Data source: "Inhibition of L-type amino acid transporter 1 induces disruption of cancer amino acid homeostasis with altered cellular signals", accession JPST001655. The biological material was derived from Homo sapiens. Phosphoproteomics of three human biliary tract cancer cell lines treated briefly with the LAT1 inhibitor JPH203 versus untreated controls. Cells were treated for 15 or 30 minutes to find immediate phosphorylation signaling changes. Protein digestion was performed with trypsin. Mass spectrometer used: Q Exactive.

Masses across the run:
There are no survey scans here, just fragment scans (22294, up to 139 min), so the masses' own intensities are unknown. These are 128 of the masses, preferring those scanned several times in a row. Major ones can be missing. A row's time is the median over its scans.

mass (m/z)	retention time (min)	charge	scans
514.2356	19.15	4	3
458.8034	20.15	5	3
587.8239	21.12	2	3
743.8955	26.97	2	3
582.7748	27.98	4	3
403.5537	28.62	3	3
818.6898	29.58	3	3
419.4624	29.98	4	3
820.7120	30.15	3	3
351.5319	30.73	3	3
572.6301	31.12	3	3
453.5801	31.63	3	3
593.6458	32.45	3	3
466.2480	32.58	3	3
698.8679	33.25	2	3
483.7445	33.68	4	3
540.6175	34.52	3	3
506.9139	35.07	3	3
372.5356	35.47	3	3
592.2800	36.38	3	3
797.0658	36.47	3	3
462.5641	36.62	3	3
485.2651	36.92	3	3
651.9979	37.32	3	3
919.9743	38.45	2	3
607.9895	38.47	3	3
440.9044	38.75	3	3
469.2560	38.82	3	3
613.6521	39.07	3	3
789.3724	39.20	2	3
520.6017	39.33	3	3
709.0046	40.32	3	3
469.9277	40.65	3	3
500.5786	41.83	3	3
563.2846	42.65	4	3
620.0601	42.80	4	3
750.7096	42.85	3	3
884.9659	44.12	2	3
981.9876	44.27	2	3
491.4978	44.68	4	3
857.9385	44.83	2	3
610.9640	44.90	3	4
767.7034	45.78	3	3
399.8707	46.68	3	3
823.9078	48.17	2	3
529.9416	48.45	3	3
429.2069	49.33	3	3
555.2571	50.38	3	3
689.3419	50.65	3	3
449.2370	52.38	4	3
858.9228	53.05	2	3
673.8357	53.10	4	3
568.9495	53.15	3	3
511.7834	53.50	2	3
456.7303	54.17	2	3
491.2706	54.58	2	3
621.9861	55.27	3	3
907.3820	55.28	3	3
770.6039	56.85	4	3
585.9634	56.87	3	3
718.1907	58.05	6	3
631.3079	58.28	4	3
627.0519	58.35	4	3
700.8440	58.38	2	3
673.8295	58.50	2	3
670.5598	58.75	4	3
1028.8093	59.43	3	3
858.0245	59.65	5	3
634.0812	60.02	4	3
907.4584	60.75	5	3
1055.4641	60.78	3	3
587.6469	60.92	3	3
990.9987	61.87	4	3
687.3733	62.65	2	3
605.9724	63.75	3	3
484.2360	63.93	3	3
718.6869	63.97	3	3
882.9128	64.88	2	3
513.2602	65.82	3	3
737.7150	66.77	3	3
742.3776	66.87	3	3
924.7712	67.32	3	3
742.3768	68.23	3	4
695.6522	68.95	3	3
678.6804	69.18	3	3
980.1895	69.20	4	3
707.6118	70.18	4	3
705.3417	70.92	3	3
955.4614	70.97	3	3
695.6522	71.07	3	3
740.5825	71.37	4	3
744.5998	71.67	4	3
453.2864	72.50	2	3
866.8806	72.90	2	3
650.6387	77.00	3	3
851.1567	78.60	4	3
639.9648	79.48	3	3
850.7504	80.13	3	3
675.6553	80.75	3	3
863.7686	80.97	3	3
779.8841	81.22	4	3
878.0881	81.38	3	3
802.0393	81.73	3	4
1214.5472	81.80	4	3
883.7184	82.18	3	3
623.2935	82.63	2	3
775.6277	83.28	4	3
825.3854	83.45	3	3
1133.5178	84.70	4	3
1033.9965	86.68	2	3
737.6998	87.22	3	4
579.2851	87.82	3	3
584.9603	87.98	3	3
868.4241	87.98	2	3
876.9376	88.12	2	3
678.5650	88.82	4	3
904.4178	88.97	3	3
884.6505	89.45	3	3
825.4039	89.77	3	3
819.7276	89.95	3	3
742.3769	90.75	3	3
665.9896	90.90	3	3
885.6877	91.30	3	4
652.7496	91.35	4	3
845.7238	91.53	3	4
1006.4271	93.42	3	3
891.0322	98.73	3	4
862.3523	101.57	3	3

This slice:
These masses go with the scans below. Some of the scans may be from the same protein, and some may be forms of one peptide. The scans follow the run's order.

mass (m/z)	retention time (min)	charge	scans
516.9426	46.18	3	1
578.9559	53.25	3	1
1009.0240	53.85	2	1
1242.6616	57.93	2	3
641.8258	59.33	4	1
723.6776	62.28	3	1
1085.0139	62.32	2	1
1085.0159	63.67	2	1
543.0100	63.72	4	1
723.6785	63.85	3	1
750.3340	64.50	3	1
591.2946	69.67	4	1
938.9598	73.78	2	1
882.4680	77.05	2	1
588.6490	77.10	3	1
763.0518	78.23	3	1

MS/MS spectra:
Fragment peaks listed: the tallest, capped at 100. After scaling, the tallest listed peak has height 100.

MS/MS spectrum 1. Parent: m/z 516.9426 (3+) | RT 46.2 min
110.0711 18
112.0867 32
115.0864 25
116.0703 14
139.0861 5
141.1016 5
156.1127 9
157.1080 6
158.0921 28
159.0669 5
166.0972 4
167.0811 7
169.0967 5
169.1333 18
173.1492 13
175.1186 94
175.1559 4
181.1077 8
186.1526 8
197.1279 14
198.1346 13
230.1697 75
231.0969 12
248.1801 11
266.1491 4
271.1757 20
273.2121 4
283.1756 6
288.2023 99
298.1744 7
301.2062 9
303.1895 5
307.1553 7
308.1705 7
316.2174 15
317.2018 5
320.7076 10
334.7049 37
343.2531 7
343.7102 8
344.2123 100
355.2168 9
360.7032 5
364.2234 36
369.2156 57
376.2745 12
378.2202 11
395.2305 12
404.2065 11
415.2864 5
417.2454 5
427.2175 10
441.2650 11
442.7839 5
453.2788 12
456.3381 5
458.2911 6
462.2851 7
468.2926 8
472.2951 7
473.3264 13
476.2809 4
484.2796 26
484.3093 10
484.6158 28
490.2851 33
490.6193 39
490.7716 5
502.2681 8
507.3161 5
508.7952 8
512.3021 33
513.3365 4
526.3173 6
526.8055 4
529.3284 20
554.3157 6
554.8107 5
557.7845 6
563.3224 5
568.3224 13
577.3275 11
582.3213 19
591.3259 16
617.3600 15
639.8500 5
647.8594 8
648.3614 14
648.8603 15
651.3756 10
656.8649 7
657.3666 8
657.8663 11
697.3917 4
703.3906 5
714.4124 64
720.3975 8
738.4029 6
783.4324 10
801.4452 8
Shortlist: {"[+229.1629]-NPARS[+79.9663]PVTEIR": "99%"}
Peak labels: [(175.1186, "y1"), (288.2023, "y2"), (417.2454, "y3"), (617.3600, "y5"), (714.4124, "y6"), (344.2123, "b1"), (441.2650, "b2"), (512.3021, "b3"), (334.7049, "b4++"), (157.1080, "y1-H2O"), (158.0921, "y1-NH3"), (271.1757, "y2-NH3"), (697.3917, "y6-NH3"), (783.4324, "y7-H3PO4"), (554.3157, "y10-H3PO4++"), (651.3756, "b4-NH3"), (369.2156, "b5-H3PO4++"), (557.7845, "b8-H2O++"), (582.3213, "b9-H3PO4++"), (316.2174, "a1"), (484.3093, "a3"), (484.2796, "precursor-H3PO4+++"), (141.1016, "internal PA-CO"), (169.0967, "internal PA"), (169.1333, "internal PV-CO"), (197.1279, "internal PV"), (231.0969, "internal TE"), (298.1744, "internal PVT"), (427.2175, "internal PVTE"), (112.0867, "imm R-NH3"), (230.1697, "whole tag"), (484.6158, "precursor-H3PO4+++ iso1")]

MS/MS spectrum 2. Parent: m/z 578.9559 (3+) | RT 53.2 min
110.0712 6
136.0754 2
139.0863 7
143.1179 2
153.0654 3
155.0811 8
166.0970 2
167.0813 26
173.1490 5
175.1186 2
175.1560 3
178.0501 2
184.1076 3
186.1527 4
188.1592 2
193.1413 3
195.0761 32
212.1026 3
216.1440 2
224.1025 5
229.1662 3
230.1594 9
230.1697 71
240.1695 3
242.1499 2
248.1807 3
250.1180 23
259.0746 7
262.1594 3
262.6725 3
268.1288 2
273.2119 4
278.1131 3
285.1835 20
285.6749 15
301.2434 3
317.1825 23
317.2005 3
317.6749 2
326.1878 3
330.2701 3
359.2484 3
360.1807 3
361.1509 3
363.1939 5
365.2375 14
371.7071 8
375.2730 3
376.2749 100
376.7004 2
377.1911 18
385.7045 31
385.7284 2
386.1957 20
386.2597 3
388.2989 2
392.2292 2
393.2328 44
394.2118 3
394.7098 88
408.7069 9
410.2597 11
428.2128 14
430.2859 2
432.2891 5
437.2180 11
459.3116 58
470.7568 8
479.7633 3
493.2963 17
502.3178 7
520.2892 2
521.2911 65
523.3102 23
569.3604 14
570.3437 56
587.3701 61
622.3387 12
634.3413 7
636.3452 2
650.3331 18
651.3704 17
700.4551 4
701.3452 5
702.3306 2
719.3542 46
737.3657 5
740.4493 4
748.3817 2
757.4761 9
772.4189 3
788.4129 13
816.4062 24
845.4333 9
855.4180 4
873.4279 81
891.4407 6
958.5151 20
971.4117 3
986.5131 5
Shortlist: {"[+229.1629]-YQES[+79.9663]PGIQM[+15.9949]K[+229.1629]": "99%"}
Peak labels: [(376.2749, "y1"), (523.3102, "y2"), (262.1594, "y2++"), (651.3704, "y3"), (326.1878, "y3++"), (393.2328, "b1"), (521.2911, "b2"), (650.3331, "b3"), (971.4117, "b6"), (359.2484, "y1-NH3"), (459.3116, "y2-CH4SO"), (230.1594, "y2-CH4SO++"), (587.3701, "y3-CH4SO"), (634.3413, "y3-NH3"), (317.6749, "y3-NH3++"), (700.4551, "y4-CH4SO"), (757.4761, "y5-CH4SO"), (719.3542, "b4-H3PO4"), (816.4062, "b5-H3PO4"), (873.4279, "b6-H3PO4"), (986.5131, "b7-H3PO4"), (365.2375, "a1"), (493.2963, "a2"), (622.3387, "a3"), (136.0754, "imm Y"), (230.1697, "whole tag")]

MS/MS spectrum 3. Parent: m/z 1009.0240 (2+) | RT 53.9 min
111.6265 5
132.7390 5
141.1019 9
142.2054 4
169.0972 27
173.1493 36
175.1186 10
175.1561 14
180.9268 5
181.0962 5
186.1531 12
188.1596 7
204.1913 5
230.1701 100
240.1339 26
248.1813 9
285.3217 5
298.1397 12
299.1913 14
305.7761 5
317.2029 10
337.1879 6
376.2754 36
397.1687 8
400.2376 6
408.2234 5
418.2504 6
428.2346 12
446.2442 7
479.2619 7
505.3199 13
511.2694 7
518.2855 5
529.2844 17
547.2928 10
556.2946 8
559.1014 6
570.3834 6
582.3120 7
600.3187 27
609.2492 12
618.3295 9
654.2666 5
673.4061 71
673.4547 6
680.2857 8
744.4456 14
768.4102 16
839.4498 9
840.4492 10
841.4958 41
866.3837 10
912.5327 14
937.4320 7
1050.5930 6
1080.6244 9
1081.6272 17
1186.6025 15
Shortlist: {"[+229.1629]-S[+79.9663]ETAPAAPAAPAPAEK[+229.1629]": "85%", "[+229.1629]-SET[+79.9663]APAAPAAPAPAEK[+229.1629]": "10%"}
The site of the modification is ambiguous.
Peak labels, taking the likeliest candidate: [(376.2754, "y1"), (505.3199, "y2"), (673.4061, "y4"), (744.4456, "y5"), (841.4958, "y6"), (912.5327, "y7"), (1080.6244, "y9"), (397.1687, "b1"), (866.3837, "b6"), (937.4320, "b7"), (428.2346, "b2-H3PO4"), (529.2844, "b3-H3PO4"), (609.2492, "b3-H2O"), (600.3187, "b4-H3PO4"), (680.2857, "b4-H2O"), (768.4102, "b6-H3PO4"), (839.4498, "b7-H3PO4"), (141.1019, "internal AP-CO"), (169.0972, "internal AP"), (240.1339, "internal APA"), (298.1397, "internal PAE"), (337.1879, "internal PAAP"), (408.2234, "internal PAAPA"), (479.2619, "internal PAAPAA"), (230.1701, "whole tag")]

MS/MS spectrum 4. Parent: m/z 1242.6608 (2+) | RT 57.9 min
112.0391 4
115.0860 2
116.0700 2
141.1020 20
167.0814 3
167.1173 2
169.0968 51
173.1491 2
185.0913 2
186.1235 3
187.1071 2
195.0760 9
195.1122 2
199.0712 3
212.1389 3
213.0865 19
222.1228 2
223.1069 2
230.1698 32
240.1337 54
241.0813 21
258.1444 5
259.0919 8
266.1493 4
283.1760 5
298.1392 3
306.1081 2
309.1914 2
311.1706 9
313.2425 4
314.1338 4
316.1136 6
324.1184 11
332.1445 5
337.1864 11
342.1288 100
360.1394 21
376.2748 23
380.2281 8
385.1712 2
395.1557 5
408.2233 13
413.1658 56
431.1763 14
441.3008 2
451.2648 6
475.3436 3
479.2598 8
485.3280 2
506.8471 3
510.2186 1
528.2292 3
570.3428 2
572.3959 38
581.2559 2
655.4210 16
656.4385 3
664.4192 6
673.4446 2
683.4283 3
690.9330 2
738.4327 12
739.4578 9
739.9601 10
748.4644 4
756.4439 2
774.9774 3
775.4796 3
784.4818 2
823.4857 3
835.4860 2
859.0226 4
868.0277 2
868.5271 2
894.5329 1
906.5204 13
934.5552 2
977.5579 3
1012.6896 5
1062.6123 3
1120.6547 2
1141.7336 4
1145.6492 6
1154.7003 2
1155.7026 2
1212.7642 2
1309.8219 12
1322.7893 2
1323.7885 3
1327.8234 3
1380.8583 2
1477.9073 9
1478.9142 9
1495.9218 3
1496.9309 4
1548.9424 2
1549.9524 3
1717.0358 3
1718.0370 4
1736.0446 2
Shortlist: {"[+42.0106]-SETAPAAPAAPAPAEK[+229.1629]T[+79.9663]PVK[+229.1629]": "99%"}
Peak labels: [(376.2748, "y1"), (475.3436, "y2"), (572.3959, "y3"), (259.0919, "b2"), (360.1394, "b3"), (431.1763, "b4"), (528.2292, "b5"), (1012.6896, "y5-H3PO4"), (1141.7336, "y6-H3PO4"), (1212.7642, "y7-H3PO4"), (1309.8219, "y8-H3PO4"), (1380.8583, "y9-H3PO4"), (1477.9073, "y10-H3PO4"), (739.4578, "y10-H3PO4++"), (1548.9424, "y11-H3PO4"), (774.9774, "y11-H3PO4++"), (1717.0358, "y13-H3PO4"), (859.0226, "y13-H3PO4++"), (894.5329, "y14-H3PO4++"), (241.0813, "b2-H2O"), (342.1288, "b3-H2O"), (413.1658, "b4-H2O"), (510.2186, "b5-H2O"), (581.2559, "b6-H2O"), (332.1445, "a3"), (141.1020, "internal AP-CO"), (169.0968, "internal AP"), (240.1337, "internal APA"), (266.1493, "internal PAP"), (298.1392, "internal PAE"), (311.1706, "internal APAA"), (337.1864, "internal PAAP"), (408.2233, "internal PAAPA"), (479.2598, "internal PAAPAA"), (823.4857, "internal PAPAEK[+229.1629]"), (230.1698, "whole tag"), (739.9601, "y10-H3PO4++ iso1"), (775.4796, "y11-H3PO4++ iso1"), (1478.9142, "y10-H3PO4 iso1"), (1549.9524, "y11-H3PO4 iso1"), (1718.0370, "y13-H3PO4 iso1")]

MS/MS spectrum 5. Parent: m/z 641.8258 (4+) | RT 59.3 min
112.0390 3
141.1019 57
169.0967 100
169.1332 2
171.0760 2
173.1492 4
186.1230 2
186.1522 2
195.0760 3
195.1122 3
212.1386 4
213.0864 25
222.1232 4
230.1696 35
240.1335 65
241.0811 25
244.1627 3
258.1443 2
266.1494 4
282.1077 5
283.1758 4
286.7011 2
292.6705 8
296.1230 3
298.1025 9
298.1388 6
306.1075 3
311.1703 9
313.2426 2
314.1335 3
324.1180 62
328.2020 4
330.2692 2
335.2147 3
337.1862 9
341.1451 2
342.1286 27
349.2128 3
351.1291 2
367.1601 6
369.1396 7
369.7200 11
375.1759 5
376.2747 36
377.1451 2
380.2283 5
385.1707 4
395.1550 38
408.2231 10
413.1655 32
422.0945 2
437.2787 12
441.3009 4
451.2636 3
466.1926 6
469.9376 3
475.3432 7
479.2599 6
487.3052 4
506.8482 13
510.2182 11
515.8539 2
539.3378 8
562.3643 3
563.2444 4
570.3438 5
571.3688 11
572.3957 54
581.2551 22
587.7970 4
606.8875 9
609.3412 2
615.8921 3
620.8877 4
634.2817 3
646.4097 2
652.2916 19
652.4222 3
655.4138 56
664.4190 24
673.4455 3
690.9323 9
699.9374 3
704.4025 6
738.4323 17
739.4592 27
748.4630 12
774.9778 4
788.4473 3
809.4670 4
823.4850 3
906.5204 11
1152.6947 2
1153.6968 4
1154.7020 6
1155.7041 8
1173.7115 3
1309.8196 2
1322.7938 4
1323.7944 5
Relative to scan 4, the neutral mass is about 79.97 Da heavier. Recurring here: scan 4's y1, y2 and y3.
Shortlist: {"[+42.0106]-S[+79.9663]ETAPAAPAAPAPAEK[+229.1629]T[+79.9663]PVK[+229.1629]": "90%", "[+42.0106]-SET[+79.9663]APAAPAAPAPAEK[+229.1629]T[+79.9663]PVK[+229.1629]": "10%"}
The site of the modification is ambiguous.
Peak labels, taking the likeliest candidate: [(376.2747, "y1"), (475.3432, "y2"), (572.3957, "y3"), (286.7011, "y3++"), (704.4025, "y8++"), (469.9376, "y8+++"), (788.4473, "y10++"), (506.8482, "y5-H3PO4++"), (571.3688, "y6-H3PO4++"), (606.8875, "y7-H3PO4++"), (1309.8196, "y8-H3PO4"), (655.4138, "y8-H3PO4++"), (690.9323, "y9-H3PO4++"), (739.4592, "y10-H3PO4++"), (774.9778, "y11-H3PO4++"), (241.0811, "b2-H3PO4"), (342.1286, "b3-H3PO4"), (422.0945, "b3-H2O"), (413.1655, "b4-H3PO4"), (510.2182, "b5-H3PO4"), (581.2551, "b6-H3PO4"), (652.2916, "b7-H3PO4"), (240.1335, "internal APA"), (266.1494, "internal PAP"), (298.1388, "internal PAE"), (311.1703, "internal APAA"), (337.1862, "internal PAAP"), (408.2231, "internal PAAPA"), (479.2599, "internal PAAPAA"), (823.4850, "internal PAPAEK[+229.1629]"), (230.1696, "whole tag")]

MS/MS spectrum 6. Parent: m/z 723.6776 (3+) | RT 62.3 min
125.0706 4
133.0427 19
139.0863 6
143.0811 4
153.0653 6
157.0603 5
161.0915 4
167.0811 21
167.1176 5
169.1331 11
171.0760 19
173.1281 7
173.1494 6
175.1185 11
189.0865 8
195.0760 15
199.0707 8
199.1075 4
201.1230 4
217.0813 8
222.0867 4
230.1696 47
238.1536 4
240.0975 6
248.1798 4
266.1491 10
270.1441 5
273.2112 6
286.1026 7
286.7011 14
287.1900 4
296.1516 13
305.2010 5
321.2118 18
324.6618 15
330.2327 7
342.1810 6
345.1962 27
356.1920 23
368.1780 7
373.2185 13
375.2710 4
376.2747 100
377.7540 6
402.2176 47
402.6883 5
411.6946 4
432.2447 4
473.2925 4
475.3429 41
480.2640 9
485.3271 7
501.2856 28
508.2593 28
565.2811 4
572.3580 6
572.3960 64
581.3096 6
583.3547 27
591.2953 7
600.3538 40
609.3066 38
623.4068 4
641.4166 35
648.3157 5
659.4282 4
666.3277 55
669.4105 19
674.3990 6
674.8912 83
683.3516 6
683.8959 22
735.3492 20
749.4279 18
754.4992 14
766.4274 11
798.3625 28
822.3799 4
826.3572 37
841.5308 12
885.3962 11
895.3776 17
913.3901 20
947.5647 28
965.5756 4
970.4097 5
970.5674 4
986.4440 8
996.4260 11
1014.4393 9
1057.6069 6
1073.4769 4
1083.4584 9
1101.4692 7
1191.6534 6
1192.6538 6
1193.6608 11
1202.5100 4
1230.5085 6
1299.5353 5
Shortlist: {"[+229.1629]-DYTGC[+57.0215]STSESLS[+79.9663]PVK[+229.1629]": "99%"}
Peak labels: [(376.2747, "y1"), (475.3429, "y2"), (572.3960, "y3"), (286.7011, "y3++"), (345.1962, "b1"), (508.2593, "b2"), (609.3066, "b3"), (666.3277, "b4"), (826.3572, "b5"), (913.3901, "b6"), (1014.4393, "b7"), (1101.4692, "b8"), (1230.5085, "b9"), (641.4166, "y4-H3PO4"), (321.2118, "y4-H3PO4++"), (754.4992, "y5-H3PO4"), (377.7540, "y5-H3PO4++"), (841.5308, "y6-H3PO4"), (970.5674, "y7-H3PO4"), (1057.6069, "y8-H3PO4"), (822.3799, "y13-H2O++"), (591.2953, "b3-H2O"), (648.3157, "b4-H2O"), (895.3776, "b6-H2O"), (996.4260, "b7-H2O"), (1083.4584, "b8-H2O"), (1299.5353, "b10-H2O"), (480.2640, "a2"), (581.3096, "a3"), (798.3625, "a5"), (885.3962, "a6"), (986.4440, "a7"), (1073.4769, "a8"), (1202.5100, "a9"), (161.0915, "internal ST-CO"), (171.0760, "internal ST-H2O"), (173.1281, "internal SL-CO"), (189.0865, "internal ST"), (199.0707, "internal SE-H2O"), (201.1230, "internal SL"), (217.0813, "internal SE"), (133.0427, "imm C(cam)"), (230.1696, "whole tag")]

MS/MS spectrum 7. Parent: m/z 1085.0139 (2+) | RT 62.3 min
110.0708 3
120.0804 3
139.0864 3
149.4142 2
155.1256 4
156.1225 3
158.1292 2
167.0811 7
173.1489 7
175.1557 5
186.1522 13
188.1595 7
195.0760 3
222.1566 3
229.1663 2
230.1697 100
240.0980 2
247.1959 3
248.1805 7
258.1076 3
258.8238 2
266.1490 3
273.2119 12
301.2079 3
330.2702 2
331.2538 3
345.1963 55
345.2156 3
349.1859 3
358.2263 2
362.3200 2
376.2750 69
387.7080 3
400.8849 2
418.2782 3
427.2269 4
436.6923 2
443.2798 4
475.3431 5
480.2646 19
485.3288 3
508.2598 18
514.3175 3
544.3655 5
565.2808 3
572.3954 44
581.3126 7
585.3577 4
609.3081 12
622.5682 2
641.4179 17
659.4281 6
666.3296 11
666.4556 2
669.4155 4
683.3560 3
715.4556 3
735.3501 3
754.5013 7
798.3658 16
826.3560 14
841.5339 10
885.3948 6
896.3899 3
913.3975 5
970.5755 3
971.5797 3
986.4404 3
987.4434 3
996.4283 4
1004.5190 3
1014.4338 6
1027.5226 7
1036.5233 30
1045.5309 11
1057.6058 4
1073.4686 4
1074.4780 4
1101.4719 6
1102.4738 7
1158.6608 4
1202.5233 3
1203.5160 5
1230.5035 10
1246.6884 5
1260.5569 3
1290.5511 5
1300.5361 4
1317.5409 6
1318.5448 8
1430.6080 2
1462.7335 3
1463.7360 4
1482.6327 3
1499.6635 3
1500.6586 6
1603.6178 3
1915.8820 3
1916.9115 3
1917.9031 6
Same neutral mass as scan 6, in a different charge state and at about the same time. Recurring here: scan 6's b5, b6, b7, b8, b9, y1, y2 and y3.
Shortlist: {"[+229.1629]-DYTGC[+57.0215]STSESLS[+79.9663]PVK[+229.1629]": "99%"}
Peak labels: [(376.2750, "y1"), (475.3431, "y2"), (572.3954, "y3"), (345.1963, "b1"), (508.2598, "b2"), (609.3081, "b3"), (666.3296, "b4"), (826.3560, "b5"), (913.3975, "b6"), (1014.4338, "b7"), (1101.4719, "b8"), (1230.5035, "b9"), (1317.5409, "b10"), (1430.6080, "b11"), (641.4179, "y4-H3PO4"), (754.5013, "y5-H3PO4"), (841.5339, "y6-H3PO4"), (970.5755, "y7-H3PO4"), (1057.6058, "y8-H3PO4"), (1158.6608, "y9-H3PO4"), (1462.7335, "y12-H3PO4"), (996.4283, "b7-H2O"), (1499.6635, "b12-H3PO4"), (480.2646, "a2"), (581.3126, "a3"), (798.3658, "a5"), (885.3948, "a6"), (986.4404, "a7"), (1073.4686, "a8"), (1202.5233, "a9"), (230.1697, "whole tag"), (971.5797, "y7-H3PO4 iso1"), (987.4434, "a7 iso1"), (1074.4780, "a8 iso1"), (1102.4738, "b8 iso1"), (1318.5448, "b10 iso1"), (1463.7360, "y12-H3PO4 iso1"), (1500.6586, "b12-H3PO4 iso1")]

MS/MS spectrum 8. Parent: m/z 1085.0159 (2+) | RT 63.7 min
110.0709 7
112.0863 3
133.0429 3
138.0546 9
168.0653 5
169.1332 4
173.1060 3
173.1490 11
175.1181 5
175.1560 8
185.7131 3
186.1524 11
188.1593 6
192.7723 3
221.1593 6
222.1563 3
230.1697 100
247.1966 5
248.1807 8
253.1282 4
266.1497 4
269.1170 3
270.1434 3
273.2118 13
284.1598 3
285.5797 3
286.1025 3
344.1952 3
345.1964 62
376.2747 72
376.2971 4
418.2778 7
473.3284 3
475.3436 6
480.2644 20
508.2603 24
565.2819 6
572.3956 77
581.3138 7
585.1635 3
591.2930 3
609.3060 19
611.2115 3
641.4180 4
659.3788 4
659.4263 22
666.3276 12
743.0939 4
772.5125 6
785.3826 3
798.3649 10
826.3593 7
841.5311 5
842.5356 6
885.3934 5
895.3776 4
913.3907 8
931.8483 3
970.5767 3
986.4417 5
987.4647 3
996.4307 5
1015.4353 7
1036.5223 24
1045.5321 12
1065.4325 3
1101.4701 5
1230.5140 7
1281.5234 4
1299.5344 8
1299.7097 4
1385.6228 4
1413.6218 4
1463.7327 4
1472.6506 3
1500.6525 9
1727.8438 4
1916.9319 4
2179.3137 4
Same precursor as scan 7. A modification may sit on another residue here, which would move the fragments between the two sites. The peaks in common include scan 7's b4, b5, b6, b8, b9, y1, y2 and y3.
Shortlist: {"[+229.1629]-DYTGC[+57.0215]STSES[+79.9663]LSPVK[+229.1629]": "99%"}
Peak labels: [(376.2747, "y1"), (475.3436, "y2"), (572.3956, "y3"), (659.4263, "y4"), (772.5125, "y5"), (345.1964, "b1"), (508.2603, "b2"), (609.3060, "b3"), (666.3276, "b4"), (826.3593, "b5"), (913.3907, "b6"), (1101.4701, "b8"), (1230.5140, "b9"), (641.4180, "y4-H2O"), (841.5311, "y6-H3PO4"), (970.5767, "y7-H3PO4"), (591.2930, "b3-H2O"), (895.3776, "b6-H2O"), (996.4307, "b7-H2O"), (1299.5344, "b10-H3PO4"), (480.2644, "a2"), (581.3138, "a3"), (798.3649, "a5"), (885.3934, "a6"), (266.1497, "internal SPV-H2O"), (284.1598, "internal SPV"), (133.0429, "imm C(cam)"), (230.1697, "whole tag")]

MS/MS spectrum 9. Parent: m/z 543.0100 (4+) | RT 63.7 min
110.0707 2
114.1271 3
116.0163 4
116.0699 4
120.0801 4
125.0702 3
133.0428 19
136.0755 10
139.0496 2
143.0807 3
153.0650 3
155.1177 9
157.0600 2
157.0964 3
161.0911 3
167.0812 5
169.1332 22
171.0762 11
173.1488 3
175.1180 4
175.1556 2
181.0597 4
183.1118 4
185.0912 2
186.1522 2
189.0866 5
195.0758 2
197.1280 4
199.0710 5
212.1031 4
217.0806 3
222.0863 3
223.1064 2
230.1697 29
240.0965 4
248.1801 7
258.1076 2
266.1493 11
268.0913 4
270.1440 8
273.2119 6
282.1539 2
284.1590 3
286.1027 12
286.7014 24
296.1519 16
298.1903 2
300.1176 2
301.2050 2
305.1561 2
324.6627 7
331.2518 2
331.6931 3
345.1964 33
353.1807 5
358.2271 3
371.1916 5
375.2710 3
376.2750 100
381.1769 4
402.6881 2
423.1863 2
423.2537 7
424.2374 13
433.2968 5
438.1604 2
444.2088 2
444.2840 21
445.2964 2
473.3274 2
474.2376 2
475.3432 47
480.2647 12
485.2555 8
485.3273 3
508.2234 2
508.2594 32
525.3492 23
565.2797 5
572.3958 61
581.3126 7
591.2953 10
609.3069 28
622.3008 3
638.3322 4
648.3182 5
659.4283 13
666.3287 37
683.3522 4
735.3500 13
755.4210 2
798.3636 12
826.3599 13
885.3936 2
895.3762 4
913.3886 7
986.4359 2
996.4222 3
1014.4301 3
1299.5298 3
Shortlist: {"[+229.1629]-DYTGC[+57.0215]STS[+79.9663]ESLSPVK[+229.1629]": "45%", "[+229.1629]-DYTGC[+57.0215]STSES[+79.9663]LSPVK[+229.1629]": "45%", "[+229.1629]-DYTGC[+57.0215]ST[+79.9663]SESLSPVK[+229.1629]": "5%"}
The site of the modification is ambiguous.
Peak labels, taking the likeliest candidate: [(376.2750, "y1"), (475.3432, "y2"), (572.3958, "y3"), (286.7014, "y3++"), (659.4283, "y4"), (345.1964, "b1"), (508.2594, "b2"), (609.3069, "b3"), (666.3287, "b4"), (826.3599, "b5"), (913.3886, "b6"), (1014.4301, "b7"), (591.2953, "b3-H2O"), (648.3182, "b4-H2O"), (895.3762, "b6-H2O"), (996.4222, "b7-H2O"), (1299.5298, "b10-H3PO4"), (480.2647, "a2"), (581.3126, "a3"), (638.3322, "a4"), (798.3636, "a5"), (885.3936, "a6"), (157.0964, "internal SP-CO"), (161.0911, "internal ST-CO"), (167.0812, "internal SP-H2O"), (169.1332, "internal PV-CO"), (171.0762, "internal ST-H2O"), (185.0912, "internal SP"), (189.0866, "internal ST"), (197.1280, "internal PV"), (199.0710, "internal ES-H2O"), (217.0806, "internal ES"), (266.1493, "internal SPV-H2O"), (284.1590, "internal SPV"), (133.0428, "imm C(cam)"), (136.0755, "imm Y"), (230.1697, "whole tag")]

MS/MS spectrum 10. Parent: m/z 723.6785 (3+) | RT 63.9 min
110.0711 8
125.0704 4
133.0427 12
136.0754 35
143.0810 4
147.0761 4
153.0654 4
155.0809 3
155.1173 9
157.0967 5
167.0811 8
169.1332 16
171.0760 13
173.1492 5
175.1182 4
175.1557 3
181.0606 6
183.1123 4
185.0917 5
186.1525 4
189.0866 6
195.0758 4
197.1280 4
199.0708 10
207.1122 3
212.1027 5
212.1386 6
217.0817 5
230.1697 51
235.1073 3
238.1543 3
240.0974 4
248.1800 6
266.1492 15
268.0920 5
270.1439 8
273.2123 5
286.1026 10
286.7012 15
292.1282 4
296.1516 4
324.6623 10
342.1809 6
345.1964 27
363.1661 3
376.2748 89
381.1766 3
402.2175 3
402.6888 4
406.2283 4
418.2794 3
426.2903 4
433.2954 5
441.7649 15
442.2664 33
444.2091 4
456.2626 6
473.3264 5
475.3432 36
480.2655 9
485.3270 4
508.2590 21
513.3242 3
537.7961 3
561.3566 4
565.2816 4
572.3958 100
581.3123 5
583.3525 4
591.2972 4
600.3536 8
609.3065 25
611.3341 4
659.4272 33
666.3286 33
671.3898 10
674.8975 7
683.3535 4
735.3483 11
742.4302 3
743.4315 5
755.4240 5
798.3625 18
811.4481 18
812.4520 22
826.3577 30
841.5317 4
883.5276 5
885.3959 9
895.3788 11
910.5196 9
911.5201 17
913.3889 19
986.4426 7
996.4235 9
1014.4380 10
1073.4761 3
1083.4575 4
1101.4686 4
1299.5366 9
Same neutral mass as scan 7, in a different charge state, but 2 min later. A modification may sit on another residue here, which would move the fragments between the two sites. The peaks in common include scan 7's b4, b5, b6, b7, b8, y1, y2 and y3.
Shortlist: {"[+229.1629]-DYTGC[+57.0215]STSES[+79.9663]LSPVK[+229.1629]": "95%"}
Peak labels: [(376.2748, "y1"), (475.3432, "y2"), (572.3958, "y3"), (286.7012, "y3++"), (659.4272, "y4"), (345.1964, "b1"), (508.2590, "b2"), (609.3065, "b3"), (666.3286, "b4"), (826.3577, "b5"), (913.3889, "b6"), (1014.4380, "b7"), (1101.4686, "b8"), (841.5317, "y6-H3PO4"), (591.2972, "b3-H2O"), (895.3788, "b6-H2O"), (996.4235, "b7-H2O"), (1083.4575, "b8-H2O"), (1299.5366, "b10-H3PO4"), (480.2655, "a2"), (581.3123, "a3"), (798.3625, "a5"), (885.3959, "a6"), (986.4426, "a7"), (1073.4761, "a8"), (157.0967, "internal SP-CO"), (167.0811, "internal SP-H2O"), (169.1332, "internal PV-CO"), (171.0760, "internal ST-H2O"), (185.0917, "internal SP"), (189.0866, "internal ST"), (197.1280, "internal PV"), (199.0708, "internal SE-H2O"), (217.0817, "internal SE"), (133.0427, "imm C(cam)"), (136.0754, "imm Y"), (230.1697, "whole tag")]

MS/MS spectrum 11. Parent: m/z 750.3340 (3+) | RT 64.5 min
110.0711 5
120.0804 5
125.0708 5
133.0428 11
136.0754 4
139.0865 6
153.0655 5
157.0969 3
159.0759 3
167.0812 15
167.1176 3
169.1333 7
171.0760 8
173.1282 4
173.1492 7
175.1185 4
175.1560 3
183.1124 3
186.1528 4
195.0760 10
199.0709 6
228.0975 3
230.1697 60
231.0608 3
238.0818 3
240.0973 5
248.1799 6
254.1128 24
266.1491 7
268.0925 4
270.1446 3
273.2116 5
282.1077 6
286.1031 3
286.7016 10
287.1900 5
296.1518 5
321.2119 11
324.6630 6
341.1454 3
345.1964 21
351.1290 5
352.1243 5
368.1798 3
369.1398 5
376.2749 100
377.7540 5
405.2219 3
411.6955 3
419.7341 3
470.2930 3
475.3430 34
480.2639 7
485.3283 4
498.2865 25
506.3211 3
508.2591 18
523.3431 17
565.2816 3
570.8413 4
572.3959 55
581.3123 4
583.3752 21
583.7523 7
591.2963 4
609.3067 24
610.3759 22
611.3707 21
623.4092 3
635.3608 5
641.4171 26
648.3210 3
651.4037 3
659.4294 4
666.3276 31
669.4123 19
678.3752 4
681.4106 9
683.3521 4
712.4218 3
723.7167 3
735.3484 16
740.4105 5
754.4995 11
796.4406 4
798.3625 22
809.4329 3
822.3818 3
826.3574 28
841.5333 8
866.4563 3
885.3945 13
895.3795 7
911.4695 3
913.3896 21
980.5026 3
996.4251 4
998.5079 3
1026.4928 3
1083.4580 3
Compared with scan 8, the neutral mass is about 79.96 Da heavier. Recurring here: scan 8's b2, b3, b4, b5, b6, y1, y2 and y3.
Shortlist: {"[+229.1629]-DYTGC[+57.0215]STS[+79.9663]ESLS[+79.9663]PVK[+229.1629]": "60%", "[+229.1629]-DYTGC[+57.0215]ST[+79.9663]SESLS[+79.9663]PVK[+229.1629]": "25%", "[+229.1629]-DYTGC[+57.0215]STSES[+79.9663]LS[+79.9663]PVK[+229.1629]": "5%"}
The site of the modification is ambiguous.
Peak labels, taking the likeliest candidate: [(376.2749, "y1"), (475.3430, "y2"), (572.3959, "y3"), (286.7016, "y3++"), (345.1964, "b1"), (508.2591, "b2"), (609.3067, "b3"), (666.3276, "b4"), (826.3574, "b5"), (913.3896, "b6"), (641.4171, "y4-H3PO4"), (321.2119, "y4-H3PO4++"), (754.4995, "y5-H3PO4"), (377.7540, "y5-H3PO4++"), (841.5333, "y6-H3PO4"), (822.3818, "y13-H3PO4++"), (591.2963, "b3-H2O"), (648.3210, "b4-H2O"), (895.3795, "b6-H2O"), (996.4251, "b7-H2O"), (1083.4580, "b8-H3PO4"), (480.2639, "a2"), (581.3123, "a3"), (798.3625, "a5"), (885.3945, "a6"), (159.0759, "internal TG"), (133.0428, "imm C(cam)"), (136.0754, "imm Y"), (230.1697, "whole tag")]

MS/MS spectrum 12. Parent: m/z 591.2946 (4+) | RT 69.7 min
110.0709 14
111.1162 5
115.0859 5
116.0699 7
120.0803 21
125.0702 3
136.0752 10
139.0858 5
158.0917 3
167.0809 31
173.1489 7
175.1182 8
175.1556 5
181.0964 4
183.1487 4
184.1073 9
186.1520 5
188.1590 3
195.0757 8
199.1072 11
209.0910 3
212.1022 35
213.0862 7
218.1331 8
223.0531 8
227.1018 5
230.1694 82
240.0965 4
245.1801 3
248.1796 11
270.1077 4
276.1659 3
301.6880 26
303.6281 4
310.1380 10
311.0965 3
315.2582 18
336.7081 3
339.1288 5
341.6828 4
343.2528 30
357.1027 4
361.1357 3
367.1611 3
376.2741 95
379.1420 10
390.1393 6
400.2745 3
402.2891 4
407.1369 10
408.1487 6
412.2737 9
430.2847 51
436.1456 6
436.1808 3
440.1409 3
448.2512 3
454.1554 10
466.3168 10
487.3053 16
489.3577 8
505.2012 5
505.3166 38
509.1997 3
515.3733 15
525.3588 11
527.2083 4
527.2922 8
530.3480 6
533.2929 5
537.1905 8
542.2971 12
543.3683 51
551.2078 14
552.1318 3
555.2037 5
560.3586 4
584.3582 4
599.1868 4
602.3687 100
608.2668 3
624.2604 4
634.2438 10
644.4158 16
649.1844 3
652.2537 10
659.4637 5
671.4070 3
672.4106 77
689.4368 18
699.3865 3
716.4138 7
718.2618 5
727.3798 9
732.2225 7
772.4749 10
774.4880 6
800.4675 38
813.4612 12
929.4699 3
Shortlist: {"[+229.1629]-ISLEQPPN[+0.9840]GS[+79.9663]DTPNPEK[+229.1629]": "70%", "[+229.1629]-ISLEQPPNGSDT[+79.9663]PNPEK[+229.1629] with an M+1 precursor": "10%", "[+229.1629]-ISLEQPPNGS[+79.9663]DTPNPEK[+229.1629] with an M+1 precursor": "5%"}
Peak labels, taking the likeliest candidate: [(376.2741, "y1"), (505.3166, "y2"), (602.3687, "y3"), (301.6880, "y3++"), (716.4138, "y4"), (813.4612, "y5"), (343.2528, "b1"), (430.2847, "b2"), (543.3683, "b3"), (672.4106, "b4"), (800.4675, "b5"), (487.3053, "y2-H2O"), (584.3582, "y3-H2O"), (699.3865, "y4-NH3"), (412.2737, "b2-H2O"), (525.3588, "b3-H2O"), (315.2582, "a1"), (402.2891, "a2"), (515.3733, "a3"), (644.4158, "a4"), (772.4749, "a5"), (181.0964, "internal TP-H2O"), (184.1073, "internal PN-CO"), (199.1072, "internal TP"), (209.0910, "internal PE-H2O"), (212.1022, "internal PN"), (213.0862, "internal PN[+0.9840]"), (227.1018, "internal PE"), (270.1077, "internal PN[+0.9840]G"), (310.1380, "internal PPN[+0.9840]"), (367.1611, "internal PPN[+0.9840]G"), (552.1318, "internal PN[+0.9840]GS[+79.9663]D"), (649.1844, "internal PPN[+0.9840]GS[+79.9663]D"), (230.1694, "whole tag")]

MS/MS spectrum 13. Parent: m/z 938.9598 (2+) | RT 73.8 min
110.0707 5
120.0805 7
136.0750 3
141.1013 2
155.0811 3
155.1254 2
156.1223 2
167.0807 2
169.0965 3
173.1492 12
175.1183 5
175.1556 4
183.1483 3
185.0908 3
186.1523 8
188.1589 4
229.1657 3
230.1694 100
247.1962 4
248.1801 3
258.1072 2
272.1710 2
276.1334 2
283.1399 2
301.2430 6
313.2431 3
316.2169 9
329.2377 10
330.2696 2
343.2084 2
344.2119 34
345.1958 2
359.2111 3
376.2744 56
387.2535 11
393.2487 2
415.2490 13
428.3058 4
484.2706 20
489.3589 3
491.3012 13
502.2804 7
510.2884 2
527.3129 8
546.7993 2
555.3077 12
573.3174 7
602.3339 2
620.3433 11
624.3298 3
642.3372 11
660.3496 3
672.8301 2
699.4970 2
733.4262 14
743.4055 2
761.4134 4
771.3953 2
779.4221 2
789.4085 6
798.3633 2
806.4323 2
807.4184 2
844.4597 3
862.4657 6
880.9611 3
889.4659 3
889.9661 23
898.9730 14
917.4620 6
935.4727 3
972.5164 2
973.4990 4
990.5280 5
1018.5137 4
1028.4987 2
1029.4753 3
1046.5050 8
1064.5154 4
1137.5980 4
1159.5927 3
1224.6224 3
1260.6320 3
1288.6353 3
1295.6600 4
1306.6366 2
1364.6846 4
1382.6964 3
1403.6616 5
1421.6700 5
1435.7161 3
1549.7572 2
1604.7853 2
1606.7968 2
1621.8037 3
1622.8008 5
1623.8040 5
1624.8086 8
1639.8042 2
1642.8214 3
Shortlist: {"[+229.1629]-NASAS[+79.9663]FQELEDK[+229.1629]": "70%", "[+229.1629]-NAS[+79.9663]ASFQELEDK[+229.1629]": "25%"}
The site of the modification is ambiguous.
Peak labels, taking the likeliest candidate: [(376.2744, "y1"), (491.3012, "y2"), (620.3433, "y3"), (733.4262, "y4"), (862.4657, "y5"), (990.5280, "y6"), (1137.5980, "y7"), (344.2119, "b1"), (415.2490, "b2"), (502.2804, "b3"), (573.3174, "b4"), (602.3339, "y3-H2O"), (844.4597, "y5-H2O"), (972.5164, "y6-H2O"), (973.4990, "y6-NH3"), (1364.6846, "y10-H3PO4"), (1435.7161, "y11-H3PO4"), (484.2706, "b3-H2O"), (555.3077, "b4-H2O"), (642.3372, "b5-H3PO4"), (789.4085, "b6-H3PO4"), (917.4620, "b7-H3PO4"), (1046.5050, "b8-H3PO4"), (1159.5927, "b9-H3PO4"), (1288.6353, "b10-H3PO4"), (1403.6616, "b11-H3PO4"), (316.2169, "a1"), (387.2535, "a2"), (889.9661, "precursor-H3PO4++"), (258.1072, "internal QE"), (276.1334, "internal FQ"), (120.0805, "imm F"), (230.1694, "whole tag")]

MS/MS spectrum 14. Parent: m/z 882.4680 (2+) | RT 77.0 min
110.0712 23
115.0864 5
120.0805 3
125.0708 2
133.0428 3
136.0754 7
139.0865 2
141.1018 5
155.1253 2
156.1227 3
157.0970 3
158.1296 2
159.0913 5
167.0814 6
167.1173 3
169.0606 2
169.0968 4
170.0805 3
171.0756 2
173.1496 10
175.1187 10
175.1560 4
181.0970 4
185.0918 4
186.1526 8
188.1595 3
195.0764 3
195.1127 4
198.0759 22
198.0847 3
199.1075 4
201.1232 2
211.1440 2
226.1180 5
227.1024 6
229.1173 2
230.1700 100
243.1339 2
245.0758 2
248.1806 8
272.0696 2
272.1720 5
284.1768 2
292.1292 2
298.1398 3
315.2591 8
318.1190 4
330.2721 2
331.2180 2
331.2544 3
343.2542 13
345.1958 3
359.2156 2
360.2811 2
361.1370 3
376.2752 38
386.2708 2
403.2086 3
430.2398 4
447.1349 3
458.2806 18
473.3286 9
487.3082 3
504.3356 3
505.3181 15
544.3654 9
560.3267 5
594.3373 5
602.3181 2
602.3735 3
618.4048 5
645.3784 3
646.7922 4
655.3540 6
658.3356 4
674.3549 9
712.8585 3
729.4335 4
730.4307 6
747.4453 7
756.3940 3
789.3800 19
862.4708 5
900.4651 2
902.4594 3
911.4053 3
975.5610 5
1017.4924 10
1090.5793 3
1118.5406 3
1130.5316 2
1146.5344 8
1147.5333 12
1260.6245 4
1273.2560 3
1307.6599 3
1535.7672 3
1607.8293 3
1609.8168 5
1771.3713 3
Shortlist: {"[+229.1629]-LDTDDLDEIEK[+229.1629]": "99%"}
Peak labels: [(376.2752, "y1"), (505.3181, "y2"), (618.4048, "y3"), (747.4453, "y4"), (862.4708, "y5"), (975.5610, "y6"), (1090.5793, "y7"), (343.2542, "b1"), (458.2806, "b2"), (674.3549, "b4"), (789.3800, "b5"), (902.4594, "b6"), (1017.4924, "b7"), (1146.5344, "b8"), (487.3082, "y2-H2O"), (729.4335, "y4-H2O"), (315.2591, "a1"), (1118.5406, "a8"), (447.1349, "internal DTDD"), (230.1700, "whole tag")]

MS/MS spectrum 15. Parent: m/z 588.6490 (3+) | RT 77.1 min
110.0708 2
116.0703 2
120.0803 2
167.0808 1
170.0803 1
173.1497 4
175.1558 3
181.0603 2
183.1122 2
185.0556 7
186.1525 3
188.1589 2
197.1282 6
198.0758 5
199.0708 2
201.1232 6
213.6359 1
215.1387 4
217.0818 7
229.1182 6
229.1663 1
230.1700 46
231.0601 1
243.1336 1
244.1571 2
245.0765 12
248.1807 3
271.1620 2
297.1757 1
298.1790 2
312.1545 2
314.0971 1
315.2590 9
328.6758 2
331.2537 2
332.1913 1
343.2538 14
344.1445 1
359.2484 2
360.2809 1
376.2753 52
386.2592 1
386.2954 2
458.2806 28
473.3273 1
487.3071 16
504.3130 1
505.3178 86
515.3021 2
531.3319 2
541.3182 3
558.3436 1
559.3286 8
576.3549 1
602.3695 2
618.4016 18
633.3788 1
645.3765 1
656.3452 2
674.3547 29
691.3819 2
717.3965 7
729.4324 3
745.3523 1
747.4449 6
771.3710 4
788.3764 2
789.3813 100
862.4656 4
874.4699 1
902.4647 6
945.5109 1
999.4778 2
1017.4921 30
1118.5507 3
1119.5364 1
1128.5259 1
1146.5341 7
Same neutral mass as scan 14, at another charge and at about the same time. Recurring here: scan 14's b6, b7, b8, y1, y2, y3, y4 and y5.
Shortlist: {"[+229.1629]-LDTDDLDEIEK[+229.1629]": "99%"}
Peak labels: [(376.2753, "y1"), (505.3178, "y2"), (618.4016, "y3"), (747.4449, "y4"), (862.4656, "y5"), (343.2538, "b1"), (458.2806, "b2"), (559.3286, "b3"), (674.3547, "b4"), (789.3813, "b5"), (902.4647, "b6"), (1017.4921, "b7"), (1146.5341, "b8"), (359.2484, "y1-NH3"), (487.3071, "y2-H2O"), (244.1571, "y2-H2O++"), (729.4324, "y4-H2O"), (541.3182, "b3-H2O"), (656.3452, "b4-H2O"), (771.3710, "b5-H2O"), (999.4778, "b7-H2O"), (1128.5259, "b8-H2O"), (315.2590, "a1"), (531.3319, "a3"), (874.4699, "a6"), (199.0708, "internal DT-H2O"), (201.1232, "internal DL-CO"), (215.1387, "internal EI-CO"), (217.0818, "internal DT"), (229.1182, "internal DL"), (231.0601, "internal DD"), (243.1336, "internal EI"), (245.0765, "internal DE"), (344.1445, "internal DDL"), (230.1700, "whole tag")]

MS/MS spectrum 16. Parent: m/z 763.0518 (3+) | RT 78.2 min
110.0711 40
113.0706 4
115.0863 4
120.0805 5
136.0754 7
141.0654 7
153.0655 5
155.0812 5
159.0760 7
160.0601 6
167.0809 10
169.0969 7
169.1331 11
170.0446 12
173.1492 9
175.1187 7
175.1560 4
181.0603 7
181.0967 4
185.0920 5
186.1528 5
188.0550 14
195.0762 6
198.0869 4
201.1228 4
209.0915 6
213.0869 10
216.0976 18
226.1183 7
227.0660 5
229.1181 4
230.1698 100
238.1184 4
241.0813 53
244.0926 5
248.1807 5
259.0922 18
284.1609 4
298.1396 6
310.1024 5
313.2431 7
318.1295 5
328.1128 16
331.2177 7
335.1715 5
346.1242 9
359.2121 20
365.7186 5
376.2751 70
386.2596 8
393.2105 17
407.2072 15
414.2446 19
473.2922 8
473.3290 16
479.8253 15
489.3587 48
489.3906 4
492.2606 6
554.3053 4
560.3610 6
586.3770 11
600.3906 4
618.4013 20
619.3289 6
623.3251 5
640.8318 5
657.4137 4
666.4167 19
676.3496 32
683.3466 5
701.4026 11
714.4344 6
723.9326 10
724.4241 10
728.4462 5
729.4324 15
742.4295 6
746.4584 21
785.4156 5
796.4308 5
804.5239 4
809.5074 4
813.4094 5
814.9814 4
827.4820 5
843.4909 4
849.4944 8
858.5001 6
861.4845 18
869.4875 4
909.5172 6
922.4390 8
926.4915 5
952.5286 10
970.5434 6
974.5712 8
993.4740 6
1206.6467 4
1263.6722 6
Shortlist: {"[+229.1629]-EPYGHLGPAELLEAS[+79.9663]PAAR": "99%"}
Peak labels: [(175.1187, "y1"), (414.2446, "y4"), (359.2121, "b1"), (619.3289, "b3"), (676.3496, "b4"), (813.4094, "b5"), (407.2072, "b5++"), (926.4915, "b6"), (492.2606, "b7++"), (640.8318, "b10++"), (554.3053, "y6-H3PO4"), (318.1295, "y6-NH3++"), (683.3466, "y7-H3PO4"), (796.4308, "y8-H3PO4"), (909.5172, "y9-H3PO4"), (1206.6467, "y12-H3PO4"), (1263.6722, "y13-H3PO4"), (331.2177, "a1"), (785.4156, "a5"), (110.0711, "imm H"), (136.0754, "imm Y"), (230.1698, "whole tag")]

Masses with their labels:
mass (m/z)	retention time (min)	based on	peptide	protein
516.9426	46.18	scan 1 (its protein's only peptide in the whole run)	[+229.1629]-NPARS[+79.9663]PVTEIR	PALB2 (rests on one peptide)
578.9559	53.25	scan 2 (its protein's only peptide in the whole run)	[+229.1629]-YQES[+79.9663]PGIQM[+15.9949]K[+229.1629]	DDX20 (rests on one peptide)
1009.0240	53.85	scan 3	[+229.1629]-S[+79.9663]ETAPAAPAAPAPAEK[+229.1629] (site uncertain)	H1-4
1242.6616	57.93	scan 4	[+42.0106]-SETAPAAPAAPAPAEK[+229.1629]T[+79.9663]PVK[+229.1629]	H1-4
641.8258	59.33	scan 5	[+42.0106]-S[+79.9663]ETAPAAPAAPAPAEK[+229.1629]T[+79.9663]PVK[+229.1629] (site uncertain)	H1-4
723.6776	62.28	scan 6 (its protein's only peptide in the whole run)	[+229.1629]-DYTGC[+57.0215]STSESLS[+79.9663]PVK[+229.1629]	MPZL1 (rests on one peptide)
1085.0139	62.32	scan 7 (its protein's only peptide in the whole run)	[+229.1629]-DYTGC[+57.0215]STSESLS[+79.9663]PVK[+229.1629]	MPZL1 (rests on one peptide)
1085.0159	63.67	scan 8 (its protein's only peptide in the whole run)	[+229.1629]-DYTGC[+57.0215]STSES[+79.9663]LSPVK[+229.1629]	MPZL1 (rests on one peptide)
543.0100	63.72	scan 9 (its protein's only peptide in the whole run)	[+229.1629]-DYTGC[+57.0215]STS[+79.9663]ESLSPVK[+229.1629] (site uncertain)	MPZL1 (rests on one peptide)
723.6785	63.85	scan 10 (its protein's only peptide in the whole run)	[+229.1629]-DYTGC[+57.0215]STSES[+79.9663]LSPVK[+229.1629]	MPZL1 (rests on one peptide)
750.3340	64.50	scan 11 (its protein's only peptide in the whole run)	[+229.1629]-DYTGC[+57.0215]STS[+79.9663]ESLS[+79.9663]PVK[+229.1629] (site uncertain)	MPZL1 (rests on one peptide)
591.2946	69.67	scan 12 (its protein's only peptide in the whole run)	[+229.1629]-ISLEQPPN[+0.9840]GS[+79.9663]DTPNPEK[+229.1629] (modification uncertain)	DDX20 (rests on one peptide)
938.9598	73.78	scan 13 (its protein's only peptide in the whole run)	[+229.1629]-NASAS[+79.9663]FQELEDK[+229.1629] (site uncertain)	DNAJC2 (rests on one peptide)
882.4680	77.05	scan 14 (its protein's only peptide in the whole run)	[+229.1629]-LDTDDLDEIEK[+229.1629]	DDX19A (or a close relative) (rests on one peptide)
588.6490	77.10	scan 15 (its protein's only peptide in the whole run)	[+229.1629]-LDTDDLDEIEK[+229.1629]	DDX19A (or a close relative) (rests on one peptide)
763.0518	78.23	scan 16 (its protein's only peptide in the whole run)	[+229.1629]-EPYGHLGPAELLEAS[+79.9663]PAAR	RIOX1 (rests on one peptide)

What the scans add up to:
- Scans 2 and 12: 2 peptides of Probable ATP-dependent RNA helicase DDX20 (DDX20, Q9UHI6). These scans cover residues 694-720 of its 824 residues.
- Scans 3, 4 and 5: 2 peptides of Histone H1.4 (H1-4, P10412). These scans cover residues 2-21 of its 219 residues.